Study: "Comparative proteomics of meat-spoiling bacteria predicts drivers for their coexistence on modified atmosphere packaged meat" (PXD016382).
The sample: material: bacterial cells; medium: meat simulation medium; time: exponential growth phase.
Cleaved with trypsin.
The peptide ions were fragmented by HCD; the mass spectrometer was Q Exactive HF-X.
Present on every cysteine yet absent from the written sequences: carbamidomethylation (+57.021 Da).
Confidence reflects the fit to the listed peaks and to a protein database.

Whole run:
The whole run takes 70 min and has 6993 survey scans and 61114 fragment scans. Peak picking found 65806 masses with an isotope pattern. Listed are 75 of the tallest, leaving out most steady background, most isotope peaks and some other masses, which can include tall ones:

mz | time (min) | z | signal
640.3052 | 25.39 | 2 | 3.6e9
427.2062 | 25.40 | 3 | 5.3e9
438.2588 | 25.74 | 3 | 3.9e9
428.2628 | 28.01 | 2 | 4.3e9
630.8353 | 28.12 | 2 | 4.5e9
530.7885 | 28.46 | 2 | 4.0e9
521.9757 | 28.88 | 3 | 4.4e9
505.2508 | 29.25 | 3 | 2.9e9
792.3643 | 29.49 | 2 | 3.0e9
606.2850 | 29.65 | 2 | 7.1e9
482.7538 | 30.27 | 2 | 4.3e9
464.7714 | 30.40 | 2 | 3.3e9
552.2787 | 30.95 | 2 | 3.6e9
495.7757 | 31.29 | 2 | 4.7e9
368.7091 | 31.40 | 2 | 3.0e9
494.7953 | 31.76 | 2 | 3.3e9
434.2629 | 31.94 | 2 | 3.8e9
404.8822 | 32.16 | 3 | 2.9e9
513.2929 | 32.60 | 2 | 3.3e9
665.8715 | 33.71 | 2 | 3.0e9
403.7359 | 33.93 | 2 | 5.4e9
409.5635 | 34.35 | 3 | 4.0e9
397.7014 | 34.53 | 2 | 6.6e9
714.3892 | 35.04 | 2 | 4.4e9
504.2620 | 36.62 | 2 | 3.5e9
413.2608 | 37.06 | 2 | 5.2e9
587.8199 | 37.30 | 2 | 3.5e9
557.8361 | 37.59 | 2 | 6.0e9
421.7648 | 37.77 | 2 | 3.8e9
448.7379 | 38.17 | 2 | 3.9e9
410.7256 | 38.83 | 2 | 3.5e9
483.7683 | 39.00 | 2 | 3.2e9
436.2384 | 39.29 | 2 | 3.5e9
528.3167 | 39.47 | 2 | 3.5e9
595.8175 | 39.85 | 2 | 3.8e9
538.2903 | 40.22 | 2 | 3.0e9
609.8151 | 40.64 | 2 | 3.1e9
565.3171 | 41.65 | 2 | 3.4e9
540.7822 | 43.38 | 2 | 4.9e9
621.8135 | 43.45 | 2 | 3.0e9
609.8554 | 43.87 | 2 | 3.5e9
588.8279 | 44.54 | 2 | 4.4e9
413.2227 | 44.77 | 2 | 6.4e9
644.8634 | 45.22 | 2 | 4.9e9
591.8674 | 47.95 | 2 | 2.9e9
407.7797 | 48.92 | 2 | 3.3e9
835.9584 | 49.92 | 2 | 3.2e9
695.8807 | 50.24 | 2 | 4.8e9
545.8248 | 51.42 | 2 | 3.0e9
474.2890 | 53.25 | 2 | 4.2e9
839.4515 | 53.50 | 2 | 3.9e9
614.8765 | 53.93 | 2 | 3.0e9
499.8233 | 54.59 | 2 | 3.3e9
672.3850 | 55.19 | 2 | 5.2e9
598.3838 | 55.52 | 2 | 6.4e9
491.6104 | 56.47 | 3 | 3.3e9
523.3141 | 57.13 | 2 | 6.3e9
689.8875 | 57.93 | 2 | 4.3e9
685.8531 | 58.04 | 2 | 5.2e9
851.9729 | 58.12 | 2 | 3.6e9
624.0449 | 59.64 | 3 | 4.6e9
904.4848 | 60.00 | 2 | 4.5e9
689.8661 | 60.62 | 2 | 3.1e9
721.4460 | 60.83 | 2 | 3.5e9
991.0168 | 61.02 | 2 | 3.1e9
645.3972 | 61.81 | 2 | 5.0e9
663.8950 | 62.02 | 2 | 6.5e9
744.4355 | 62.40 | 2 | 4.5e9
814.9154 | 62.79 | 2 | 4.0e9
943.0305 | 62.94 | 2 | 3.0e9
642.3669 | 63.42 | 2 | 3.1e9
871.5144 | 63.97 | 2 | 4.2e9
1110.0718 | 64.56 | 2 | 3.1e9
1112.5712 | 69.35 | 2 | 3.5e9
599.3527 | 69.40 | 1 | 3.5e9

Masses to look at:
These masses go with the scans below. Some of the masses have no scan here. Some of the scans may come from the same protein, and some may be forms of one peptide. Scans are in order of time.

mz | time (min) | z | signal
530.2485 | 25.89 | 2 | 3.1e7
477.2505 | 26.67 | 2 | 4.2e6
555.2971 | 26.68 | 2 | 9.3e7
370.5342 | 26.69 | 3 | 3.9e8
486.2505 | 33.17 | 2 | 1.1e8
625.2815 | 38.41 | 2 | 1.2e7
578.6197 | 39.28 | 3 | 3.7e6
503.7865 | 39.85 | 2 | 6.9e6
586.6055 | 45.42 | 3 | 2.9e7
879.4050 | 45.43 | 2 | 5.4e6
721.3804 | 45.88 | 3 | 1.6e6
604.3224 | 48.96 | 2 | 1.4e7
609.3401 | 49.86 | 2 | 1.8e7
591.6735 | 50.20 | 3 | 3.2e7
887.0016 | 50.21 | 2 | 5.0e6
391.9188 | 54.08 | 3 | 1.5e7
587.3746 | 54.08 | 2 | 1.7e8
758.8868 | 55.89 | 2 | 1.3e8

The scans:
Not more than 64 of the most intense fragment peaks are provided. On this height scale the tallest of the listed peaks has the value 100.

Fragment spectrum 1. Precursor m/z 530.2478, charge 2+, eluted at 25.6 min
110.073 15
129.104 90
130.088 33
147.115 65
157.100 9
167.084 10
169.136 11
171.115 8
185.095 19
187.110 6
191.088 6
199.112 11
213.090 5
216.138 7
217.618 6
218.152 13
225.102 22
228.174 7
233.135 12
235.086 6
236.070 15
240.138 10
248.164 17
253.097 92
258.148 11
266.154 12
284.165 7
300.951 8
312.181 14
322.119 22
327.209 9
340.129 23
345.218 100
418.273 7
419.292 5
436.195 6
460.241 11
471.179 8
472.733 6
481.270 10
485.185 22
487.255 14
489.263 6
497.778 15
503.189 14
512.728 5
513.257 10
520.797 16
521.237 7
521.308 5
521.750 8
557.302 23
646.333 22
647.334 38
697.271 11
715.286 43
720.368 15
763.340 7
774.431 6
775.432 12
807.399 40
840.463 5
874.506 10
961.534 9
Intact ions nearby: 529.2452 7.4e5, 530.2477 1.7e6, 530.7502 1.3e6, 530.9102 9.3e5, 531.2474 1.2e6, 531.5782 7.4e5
Assignment: DHSYPDPTK
Confidence: 99%
Peak labels: 110.073 Imm-H, 129.104 y1-H2O, 130.088 y1-NH3, 147.115 y1, 171.115 int. PT-CO, 185.095 int. PD-CO, 199.112 int. PT, 213.090 int. PD, 225.102 a2, 235.086 b2-H2O, 248.164 y2, 253.097 b2, 322.119 b3-H2O, 327.209 y3-H2O, 340.129 b3, 345.218 y3, 460.241 y4, 472.733 y8(2+), 485.185 b4-H2O, 503.189 b4, 521.237 precursor-H2O(2+), 557.302 y5, 697.271 b6-H2O, 715.286 b6, 720.368 y6, 807.399 y7

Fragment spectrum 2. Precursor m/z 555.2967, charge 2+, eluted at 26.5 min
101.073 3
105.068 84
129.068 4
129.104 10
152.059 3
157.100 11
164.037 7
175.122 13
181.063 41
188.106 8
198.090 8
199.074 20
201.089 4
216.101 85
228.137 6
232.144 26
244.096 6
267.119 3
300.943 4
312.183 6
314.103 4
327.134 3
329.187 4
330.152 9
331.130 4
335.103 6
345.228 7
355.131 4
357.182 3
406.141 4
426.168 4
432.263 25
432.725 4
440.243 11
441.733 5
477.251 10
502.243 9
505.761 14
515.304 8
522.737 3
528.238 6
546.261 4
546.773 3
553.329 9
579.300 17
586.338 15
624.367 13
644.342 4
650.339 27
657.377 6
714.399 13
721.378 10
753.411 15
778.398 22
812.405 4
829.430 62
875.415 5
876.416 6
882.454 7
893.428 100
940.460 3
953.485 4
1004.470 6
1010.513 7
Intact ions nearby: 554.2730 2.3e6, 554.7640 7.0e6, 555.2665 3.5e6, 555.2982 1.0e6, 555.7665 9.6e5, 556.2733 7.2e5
Assignment: VGAEEAIQHR
Confidence: 99%
Peak labels: 101.073 Imm-Q, 129.104 a2, 157.100 b2, 175.122 y1, 228.137 b3, 312.183 y2, 329.187 a4, 357.182 b4, 432.725 y7-H2O(2+), 440.243 y3, 441.733 y7(2+), 477.251 y8(2+), 505.761 y9(2+), 553.329 y4, 624.367 y5, 753.411 y6, 882.454 y7, 953.485 y8, 1010.513 y9

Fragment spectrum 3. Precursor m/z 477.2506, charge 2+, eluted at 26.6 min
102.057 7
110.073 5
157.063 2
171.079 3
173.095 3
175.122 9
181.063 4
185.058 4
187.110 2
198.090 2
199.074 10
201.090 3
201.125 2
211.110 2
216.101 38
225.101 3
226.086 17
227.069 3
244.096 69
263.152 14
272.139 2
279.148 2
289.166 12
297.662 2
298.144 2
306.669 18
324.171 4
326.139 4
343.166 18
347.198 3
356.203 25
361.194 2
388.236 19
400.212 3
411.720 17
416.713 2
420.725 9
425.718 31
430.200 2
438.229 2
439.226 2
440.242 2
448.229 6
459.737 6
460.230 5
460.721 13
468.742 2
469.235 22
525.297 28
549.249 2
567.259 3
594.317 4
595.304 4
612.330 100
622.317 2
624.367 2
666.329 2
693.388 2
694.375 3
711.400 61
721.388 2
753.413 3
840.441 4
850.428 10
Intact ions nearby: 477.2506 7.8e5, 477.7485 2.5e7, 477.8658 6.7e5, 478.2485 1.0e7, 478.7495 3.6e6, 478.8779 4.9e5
Assignment: none found

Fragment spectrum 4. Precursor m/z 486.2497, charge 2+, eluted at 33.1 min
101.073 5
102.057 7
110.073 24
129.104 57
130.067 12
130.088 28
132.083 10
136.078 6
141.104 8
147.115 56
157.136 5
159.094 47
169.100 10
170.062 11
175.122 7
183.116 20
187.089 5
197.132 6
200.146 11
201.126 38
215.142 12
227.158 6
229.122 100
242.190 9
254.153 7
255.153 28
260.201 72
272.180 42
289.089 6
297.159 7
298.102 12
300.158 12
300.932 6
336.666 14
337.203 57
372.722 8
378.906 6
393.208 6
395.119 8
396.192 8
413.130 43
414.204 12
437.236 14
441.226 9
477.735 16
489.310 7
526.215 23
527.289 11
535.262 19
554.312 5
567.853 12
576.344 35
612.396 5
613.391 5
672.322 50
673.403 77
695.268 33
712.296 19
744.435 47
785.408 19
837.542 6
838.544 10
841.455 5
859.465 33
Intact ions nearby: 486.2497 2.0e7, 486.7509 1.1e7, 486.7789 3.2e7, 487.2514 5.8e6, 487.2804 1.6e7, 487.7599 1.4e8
Assignment: WLHCDIK
Confidence: 99%
Peak labels: 110.073 Imm-H, 129.104 y1-H2O, 130.088 y1-NH3, 147.115 y1, 159.094 Imm-W, 242.190 y2-H2O, 260.201 y2, 272.180 a2, 336.666 y5(2+), 393.208 y6(2+), 413.130 int. HCD, 437.236 b3, 477.735 precursor-NH3(2+), 526.215 int. LHCD, 535.262 y4, 672.322 y5, 712.296 b5, 785.408 y6

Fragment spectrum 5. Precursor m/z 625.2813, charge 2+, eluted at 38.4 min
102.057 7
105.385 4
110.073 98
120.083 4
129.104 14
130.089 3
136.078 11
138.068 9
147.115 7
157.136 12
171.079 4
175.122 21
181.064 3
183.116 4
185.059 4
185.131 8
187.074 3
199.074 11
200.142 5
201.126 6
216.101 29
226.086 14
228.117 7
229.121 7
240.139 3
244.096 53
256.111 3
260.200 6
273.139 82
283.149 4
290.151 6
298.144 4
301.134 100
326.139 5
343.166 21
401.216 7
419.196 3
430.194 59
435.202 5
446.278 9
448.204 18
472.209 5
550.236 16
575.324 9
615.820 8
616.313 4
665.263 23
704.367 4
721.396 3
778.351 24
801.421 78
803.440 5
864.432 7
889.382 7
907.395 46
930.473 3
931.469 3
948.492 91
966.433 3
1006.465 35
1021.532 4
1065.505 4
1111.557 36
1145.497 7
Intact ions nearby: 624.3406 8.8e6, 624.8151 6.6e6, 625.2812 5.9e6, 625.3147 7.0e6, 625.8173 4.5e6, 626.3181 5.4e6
Assignment: NEVEIDMEDR
Confidence: 99%
Peak labels: 102.057 Imm-E, 175.122 y1, 216.101 a2, 226.086 b2-H2O, 244.096 b2, 290.151 y2, 326.139 b3-NH3, 343.166 b3, 419.196 y3, 472.209 b4, 550.236 y4, 665.263 y5, 778.351 y6, 889.382 y7-H2O, 907.395 y7, 1006.465 y8
Apparently also in the isolation window: HYFPEEALSR (2+, m/z 624.81): 301.134 b2, 446.278 y4, 448.204 b3, 575.324 y5, 704.367 y6, 801.421 y7, 948.492 y8, 1111.557 y9

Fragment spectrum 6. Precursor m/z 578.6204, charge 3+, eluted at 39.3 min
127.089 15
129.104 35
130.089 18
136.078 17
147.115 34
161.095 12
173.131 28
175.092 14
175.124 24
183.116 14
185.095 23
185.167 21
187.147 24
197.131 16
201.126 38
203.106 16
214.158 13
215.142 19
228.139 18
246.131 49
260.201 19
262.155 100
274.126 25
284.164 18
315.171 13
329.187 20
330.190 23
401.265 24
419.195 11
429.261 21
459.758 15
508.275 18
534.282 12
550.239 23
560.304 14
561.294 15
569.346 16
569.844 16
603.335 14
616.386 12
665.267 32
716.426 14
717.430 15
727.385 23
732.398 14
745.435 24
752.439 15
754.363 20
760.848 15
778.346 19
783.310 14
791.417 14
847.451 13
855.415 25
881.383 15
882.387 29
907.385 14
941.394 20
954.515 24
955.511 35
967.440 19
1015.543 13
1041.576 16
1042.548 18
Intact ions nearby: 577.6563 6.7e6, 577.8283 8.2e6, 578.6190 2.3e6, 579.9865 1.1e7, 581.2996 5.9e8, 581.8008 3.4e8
Assignment: IVDRNEVEIDMEDR via the M+1 peak
Confidence: 90%
Peak labels: 175.124 y1, 185.167 a2, 419.195 y3, 550.239 y4, 665.267 y5, 727.385 b6, 760.848 y12(2+), 778.346 y6

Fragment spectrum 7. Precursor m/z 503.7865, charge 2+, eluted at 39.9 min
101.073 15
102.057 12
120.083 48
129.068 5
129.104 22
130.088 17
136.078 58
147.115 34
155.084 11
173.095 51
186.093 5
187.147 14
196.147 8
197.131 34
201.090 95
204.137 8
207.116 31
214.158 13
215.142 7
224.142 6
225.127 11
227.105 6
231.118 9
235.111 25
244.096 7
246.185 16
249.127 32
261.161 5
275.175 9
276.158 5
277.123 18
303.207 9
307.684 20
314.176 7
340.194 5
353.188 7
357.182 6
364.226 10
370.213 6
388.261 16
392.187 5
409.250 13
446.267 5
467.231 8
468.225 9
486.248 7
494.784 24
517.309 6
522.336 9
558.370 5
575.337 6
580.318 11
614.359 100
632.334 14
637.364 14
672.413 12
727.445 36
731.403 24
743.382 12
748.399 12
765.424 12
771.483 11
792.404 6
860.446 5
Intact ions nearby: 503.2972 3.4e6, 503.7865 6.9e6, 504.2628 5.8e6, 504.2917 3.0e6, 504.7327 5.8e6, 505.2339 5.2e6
Assignment: QLQDLYVK
Confidence: 90%
Peak labels: 101.073 a1, 129.104 y1-H2O, 130.088 y1-NH3, 136.078 Imm-Y, 147.115 y1, 214.158 a2, 224.142 b2-H2O, 225.127 b2-NH3, 246.185 y2, 353.188 b3-NH3, 357.182 int. LQD, 370.213 b3, 392.187 int. DLY, 409.250 y3, 467.231 b4-H2O, 494.784 precursor-H2O(2+), 522.336 y4, 580.318 b5-H2O, 637.364 y5, 743.382 b6-H2O, 748.399 y6-NH3, 765.424 y6
Apparently also in the isolation window: YAVNAAIVGK (2+, m/z 503.30): 204.137 y2, 235.111 b2, 303.207 y3, 558.370 y6, 672.413 y7, 771.483 y8

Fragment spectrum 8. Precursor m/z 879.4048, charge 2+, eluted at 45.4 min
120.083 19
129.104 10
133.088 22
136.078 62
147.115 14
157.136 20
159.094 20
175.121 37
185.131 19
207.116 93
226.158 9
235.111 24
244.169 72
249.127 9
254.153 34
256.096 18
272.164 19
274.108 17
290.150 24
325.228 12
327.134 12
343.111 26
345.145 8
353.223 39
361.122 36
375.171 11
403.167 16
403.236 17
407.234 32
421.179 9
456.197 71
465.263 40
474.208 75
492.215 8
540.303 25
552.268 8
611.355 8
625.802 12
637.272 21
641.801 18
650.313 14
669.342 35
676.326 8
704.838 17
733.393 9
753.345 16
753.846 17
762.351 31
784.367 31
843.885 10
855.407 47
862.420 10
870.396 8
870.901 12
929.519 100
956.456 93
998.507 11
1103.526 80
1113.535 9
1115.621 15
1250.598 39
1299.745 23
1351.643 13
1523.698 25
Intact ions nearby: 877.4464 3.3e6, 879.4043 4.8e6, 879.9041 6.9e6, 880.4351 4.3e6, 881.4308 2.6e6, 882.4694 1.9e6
Assignment: AYN[Deamidated]GTFFTADEHIDR
Confidence: 99%
Peak labels: 120.083 Imm-F, 136.078 Imm-Y, 175.121 y1, 207.116 a2, 235.111 b2, 249.127 int. TF, 256.096 int. N[Deamidated]GT-H2O, 274.108 int. N[Deamidated]GT, 290.150 y2, 403.236 y3, 421.179 int. N[Deamidated]GTF, 552.268 y9(2+), 625.802 y10(2+), 637.272 b6-H2O, 669.342 y5, 676.326 y11(2+), 704.838 y12(2+), 753.345 y13-H2O(2+), 753.846 y13-NH3(2+), 762.351 y13(2+), 784.367 y6, 843.885 y14(2+), 855.407 y7, 870.396 precursor-H2O(2+), 870.901 precursor-H2O(2+) iso1, 956.456 y8, 1103.526 y9, 1250.598 y10, 1351.643 y11, 1523.698 y13

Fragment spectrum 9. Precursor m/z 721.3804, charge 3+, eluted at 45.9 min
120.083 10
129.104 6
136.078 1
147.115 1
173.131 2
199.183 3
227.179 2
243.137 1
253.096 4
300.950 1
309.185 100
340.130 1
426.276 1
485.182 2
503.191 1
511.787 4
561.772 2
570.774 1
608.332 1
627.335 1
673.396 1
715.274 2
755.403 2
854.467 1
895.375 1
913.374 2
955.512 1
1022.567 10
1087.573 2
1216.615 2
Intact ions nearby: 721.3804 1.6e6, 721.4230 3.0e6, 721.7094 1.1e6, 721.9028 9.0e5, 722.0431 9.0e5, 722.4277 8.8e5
Compared with scan 1, this peptide measures about 1102.64 Da heavier. Recurring here: that scan's b2, b3, b4, b6 and y1.
Assignment: DHSYPDPTKVPAVFTASTTK
Confidence: 90%
Peak labels: 120.083 Imm-F, 129.104 y1-H2O, 136.078 Imm-Y, 147.115 y1, 253.096 b2, 340.130 b3, 426.276 int. PTKV, 485.182 b4-H2O, 503.191 b4, 511.787 y10(2+), 561.772 b10-H2O(2+), 570.774 b10(2+), 608.332 y6, 715.274 b6, 755.403 y7, 854.467 y8, 895.375 b8-H2O, 913.374 b8, 955.512 y18(2+), 1022.567 y10

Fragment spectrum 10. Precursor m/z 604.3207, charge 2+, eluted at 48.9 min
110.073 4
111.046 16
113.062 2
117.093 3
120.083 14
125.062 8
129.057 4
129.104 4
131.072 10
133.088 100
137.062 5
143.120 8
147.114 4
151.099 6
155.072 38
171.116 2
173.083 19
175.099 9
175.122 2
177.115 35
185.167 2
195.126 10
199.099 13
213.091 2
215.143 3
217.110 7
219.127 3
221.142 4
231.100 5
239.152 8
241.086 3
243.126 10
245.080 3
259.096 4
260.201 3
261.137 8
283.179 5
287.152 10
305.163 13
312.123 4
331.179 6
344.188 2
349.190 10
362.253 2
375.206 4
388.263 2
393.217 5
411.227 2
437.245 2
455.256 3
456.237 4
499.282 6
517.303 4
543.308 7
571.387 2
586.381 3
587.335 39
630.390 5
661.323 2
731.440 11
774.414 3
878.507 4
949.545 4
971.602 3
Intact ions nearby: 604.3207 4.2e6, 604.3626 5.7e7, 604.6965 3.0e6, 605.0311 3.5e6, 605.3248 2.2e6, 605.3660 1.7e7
Assignment: EEAFTLEQLK
Confidence: 90%
Peak labels: 120.083 Imm-F, 129.104 y1-H2O, 147.114 y1, 231.100 a2, 241.086 b2-H2O, 259.096 b2, 260.201 y2, 312.123 b3-H2O, 388.263 y3, 517.303 y4, 630.390 y5, 731.440 y6, 878.507 y7, 949.545 y8

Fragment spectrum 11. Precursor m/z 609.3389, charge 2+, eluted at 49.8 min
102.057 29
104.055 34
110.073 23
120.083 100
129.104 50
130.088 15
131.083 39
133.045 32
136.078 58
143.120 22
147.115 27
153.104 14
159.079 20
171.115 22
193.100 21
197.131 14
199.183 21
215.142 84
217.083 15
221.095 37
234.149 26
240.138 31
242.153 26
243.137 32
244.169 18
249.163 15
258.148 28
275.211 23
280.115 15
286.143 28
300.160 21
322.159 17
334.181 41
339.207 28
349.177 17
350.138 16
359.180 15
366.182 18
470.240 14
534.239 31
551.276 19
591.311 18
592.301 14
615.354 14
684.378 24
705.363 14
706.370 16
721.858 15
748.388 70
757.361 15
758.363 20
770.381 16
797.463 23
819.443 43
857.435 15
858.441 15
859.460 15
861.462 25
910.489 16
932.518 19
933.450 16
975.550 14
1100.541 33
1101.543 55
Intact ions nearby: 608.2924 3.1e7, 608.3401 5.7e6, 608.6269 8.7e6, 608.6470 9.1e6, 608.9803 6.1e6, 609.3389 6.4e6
Assignment: GISVITLPDM[Oxidation]R
Confidence: 90%
Peak labels: 104.055 Imm-M, 143.120 a2, 153.104 b2-H2O, 171.115 b2, 240.138 b3-H2O, 258.148 b3, 322.159 y2, 339.207 b4-H2O, 366.182 y6-NH3(2+), 470.240 y4-CH4SO, 534.239 y4, 684.378 y6-CH4SO, 797.463 y7-CH4SO, 861.462 y7

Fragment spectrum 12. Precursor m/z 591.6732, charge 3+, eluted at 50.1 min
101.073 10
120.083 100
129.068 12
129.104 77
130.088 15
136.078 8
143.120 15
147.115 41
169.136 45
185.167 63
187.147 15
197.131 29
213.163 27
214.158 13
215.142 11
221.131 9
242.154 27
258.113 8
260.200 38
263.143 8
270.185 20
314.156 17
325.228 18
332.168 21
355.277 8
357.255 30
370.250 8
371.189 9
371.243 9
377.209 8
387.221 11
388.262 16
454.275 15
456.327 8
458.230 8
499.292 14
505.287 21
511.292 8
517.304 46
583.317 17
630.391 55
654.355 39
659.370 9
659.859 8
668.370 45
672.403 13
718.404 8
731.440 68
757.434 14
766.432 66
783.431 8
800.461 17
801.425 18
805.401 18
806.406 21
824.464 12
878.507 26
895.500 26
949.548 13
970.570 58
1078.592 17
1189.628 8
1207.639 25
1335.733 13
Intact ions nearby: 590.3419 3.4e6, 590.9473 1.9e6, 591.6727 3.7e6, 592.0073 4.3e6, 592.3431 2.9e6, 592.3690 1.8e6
Compared with scan 10, the neutral mass is about 565.37 Da heavier. Recurring here: scan 10's y1, y2, y3, y4, y5, y6, y7 and y8. Moved by the same mass: that scan's b2 to 824.464 (b8 here).
Assignment: AGIPVKEEAFTLEQLK
Confidence: 99%
Peak labels: 101.073 a2, 120.083 Imm-F, 129.068 b2, 129.104 y1-H2O, 130.088 y1-NH3, 147.115 y1, 169.136 int. PV-CO, 187.147 int. TL-CO, 197.131 int. PV, 214.158 a3, 215.142 int. TL, 242.154 b3, 258.113 int. EQ, 260.200 y2, 325.228 int. PVK, 370.250 y3-H2O, 388.262 y3, 454.275 int. PVKE, 458.230 int. KEEA, 499.292 y4-H2O, 511.292 y13(3+), 517.304 y4, 583.317 int. PVKEE, 630.391 y5, 654.355 int. PVKEEA, 659.370 y11-H2O(2+), 659.859 y11-NH3(2+), 668.370 y11(2+), 731.440 y6, 757.434 y13-H2O(2+), 766.432 y13(2+), 824.464 b8, 878.507 y7, 895.500 b9, 949.548 y8, 1078.592 y9, 1189.628 y10-H2O, 1207.639 y10, 1335.733 y11
Apparently also in the isolation window: IVGLQTDVPLK (2+, m/z 591.87): 213.163 b2, 270.185 b3, 357.255 y3, 456.327 y4, 672.403 y6, 800.461 y7, 970.570 y9

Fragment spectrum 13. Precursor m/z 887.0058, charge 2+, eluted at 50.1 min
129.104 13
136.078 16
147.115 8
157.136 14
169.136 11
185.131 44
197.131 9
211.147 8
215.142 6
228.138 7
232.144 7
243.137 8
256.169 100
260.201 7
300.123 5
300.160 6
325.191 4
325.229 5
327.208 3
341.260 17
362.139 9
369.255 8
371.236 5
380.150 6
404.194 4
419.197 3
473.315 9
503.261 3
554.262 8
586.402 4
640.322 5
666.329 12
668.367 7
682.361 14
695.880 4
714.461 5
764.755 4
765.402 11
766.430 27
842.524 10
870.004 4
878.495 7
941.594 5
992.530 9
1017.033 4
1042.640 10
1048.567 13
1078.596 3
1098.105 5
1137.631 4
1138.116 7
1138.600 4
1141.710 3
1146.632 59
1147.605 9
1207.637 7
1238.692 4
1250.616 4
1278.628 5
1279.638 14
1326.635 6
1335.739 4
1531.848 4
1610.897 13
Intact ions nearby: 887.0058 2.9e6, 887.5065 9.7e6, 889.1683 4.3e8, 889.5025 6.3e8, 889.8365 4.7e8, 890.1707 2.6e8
The same neutral mass as scan 12, at another charge and at about the same time. Shared peaks include scan 12's y1, y2, y7, y9, y10, y11, y11(2+) and y13(2+).
Assignment: AGIPVKEEAFTLEQLK
Confidence: 90%
Peak labels: 129.104 y1-H2O, 147.115 y1, 260.201 y2, 371.236 y3-NH3, 668.367 y11(2+), 766.430 y13(2+), 878.495 y7, 1078.596 y9, 1207.637 y10, 1238.692 b12-H2O, 1335.739 y11, 1531.848 y13

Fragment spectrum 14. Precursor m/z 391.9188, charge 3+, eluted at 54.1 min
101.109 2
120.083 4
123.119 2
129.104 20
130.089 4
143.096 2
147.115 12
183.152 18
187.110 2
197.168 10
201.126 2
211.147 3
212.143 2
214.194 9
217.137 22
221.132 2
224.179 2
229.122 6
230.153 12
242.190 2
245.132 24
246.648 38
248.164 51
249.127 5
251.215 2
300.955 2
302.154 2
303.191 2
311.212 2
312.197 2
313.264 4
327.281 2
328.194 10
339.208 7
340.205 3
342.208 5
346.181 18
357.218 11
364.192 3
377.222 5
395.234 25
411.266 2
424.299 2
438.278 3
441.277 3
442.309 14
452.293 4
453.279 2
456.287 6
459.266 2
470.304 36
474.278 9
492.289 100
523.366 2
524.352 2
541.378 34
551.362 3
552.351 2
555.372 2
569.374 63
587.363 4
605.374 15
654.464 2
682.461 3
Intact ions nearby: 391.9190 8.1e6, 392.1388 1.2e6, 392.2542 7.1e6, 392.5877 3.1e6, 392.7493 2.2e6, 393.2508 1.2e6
Assignment: KIDLVLPFTK
Confidence: 99%
Peak labels: 101.109 a1, 120.083 Imm-F, 129.104 y1-H2O, 130.089 y1-NH3, 147.115 y1, 183.152 int. LP-CO, 201.126 int. ID-CO, 211.147 int. LP, 214.194 a2, 217.137 int. PF-CO, 221.132 int. FT-CO, 224.179 b2-H2O, 229.122 int. ID, 230.153 y2-H2O, 242.190 b2, 245.132 int. PF, 246.648 y4(2+), 248.164 y2, 249.127 int. FT, 303.191 y5(2+), 328.194 int. DLV, 339.208 b3-H2O, 342.208 int. IDL, 346.181 int. PFT, 357.218 b3, 377.222 y3-H2O, 395.234 y3, 441.277 int. IDLV, 442.309 a4, 452.293 b4-H2O, 453.279 b4-NH3, 459.266 int. LPFT, 470.304 b4, 474.278 y4-H2O, 492.289 y4, 541.378 a5, 551.362 b5-H2O, 552.351 b5-NH3, 569.374 b5, 587.363 y5-H2O, 605.374 y5, 654.464 a6, 682.461 b6

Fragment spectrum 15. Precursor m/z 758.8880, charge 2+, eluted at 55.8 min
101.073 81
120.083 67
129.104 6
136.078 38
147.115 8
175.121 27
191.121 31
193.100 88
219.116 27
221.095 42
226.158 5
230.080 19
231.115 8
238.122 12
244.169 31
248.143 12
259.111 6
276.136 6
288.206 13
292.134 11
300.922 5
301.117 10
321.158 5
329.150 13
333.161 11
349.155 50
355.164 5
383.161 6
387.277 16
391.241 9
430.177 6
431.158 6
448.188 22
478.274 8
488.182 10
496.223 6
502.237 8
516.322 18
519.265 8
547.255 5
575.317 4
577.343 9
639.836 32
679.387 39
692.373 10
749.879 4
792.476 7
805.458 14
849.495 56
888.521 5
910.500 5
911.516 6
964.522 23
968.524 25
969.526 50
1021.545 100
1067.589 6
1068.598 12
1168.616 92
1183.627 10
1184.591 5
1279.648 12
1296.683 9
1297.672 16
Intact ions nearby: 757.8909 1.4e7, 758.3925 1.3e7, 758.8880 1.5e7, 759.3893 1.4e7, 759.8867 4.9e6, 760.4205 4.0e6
Assignment: GYQFGDGLYEVIR
Confidence: 98%
Peak labels: 101.073 Imm-Q, 120.083 Imm-F, 136.078 Imm-Y, 175.121 y1, 193.100 a2, 221.095 b2, 230.080 int. GDG, 248.143 int. QF-CO, 276.136 int. QF, 288.206 y2, 292.134 int. YQ, 321.158 a3, 333.161 int. QFG, 349.155 b3, 387.277 y3, 448.188 int. QFGD, 496.223 b4, 516.322 y4, 639.836 y11-H2O(2+), 679.387 y5, 749.879 precursor-H2O(2+), 792.476 y6, 849.495 y7, 964.522 y8, 1021.545 y9, 1168.616 y10, 1279.648 y11-NH3, 1296.683 y11

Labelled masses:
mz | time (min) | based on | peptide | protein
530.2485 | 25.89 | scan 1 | DHSYPDPTK | dat
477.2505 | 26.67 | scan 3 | no label | -
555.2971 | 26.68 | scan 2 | VGAEEAIQHR | dat
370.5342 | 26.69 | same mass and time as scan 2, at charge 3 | VGAEEAIQHR | dat
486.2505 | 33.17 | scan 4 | WLHCDIK | dat
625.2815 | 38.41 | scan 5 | NEVEIDMEDR | dat
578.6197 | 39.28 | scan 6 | IVDRNEVEIDMEDR via the M+1 peak | dat
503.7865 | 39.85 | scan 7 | QLQDLYVK | dat
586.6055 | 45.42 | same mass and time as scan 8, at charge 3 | AYN[Deamidated]GTFFTADEHIDR | dat
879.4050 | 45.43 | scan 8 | AYN[Deamidated]GTFFTADEHIDR | dat
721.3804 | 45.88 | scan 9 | DHSYPDPTKVPAVFTASTTK | dat
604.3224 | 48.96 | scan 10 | EEAFTLEQLK | dat
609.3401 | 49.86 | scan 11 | GISVITLPDM[Oxidation]R | dat
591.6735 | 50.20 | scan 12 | AGIPVKEEAFTLEQLK | dat
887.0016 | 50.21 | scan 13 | AGIPVKEEAFTLEQLK | dat
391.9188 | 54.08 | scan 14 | KIDLVLPFTK | dat
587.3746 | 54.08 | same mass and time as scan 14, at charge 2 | KIDLVLPFTK | dat
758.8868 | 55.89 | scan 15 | GYQFGDGLYEVIR | dat

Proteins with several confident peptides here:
- Scans 1, 2, 4, 5, 6, 7, 8, 9, 10, 11, 12, 13, 14 and 15: 13 peptides of D-alanine aminotransferase (dat, A0A7Z8CYZ4). These scans cover residues 9-50, 57-66, 100-119, 130-147, 164-173, 218-233 and 269-276 of its 286 residues.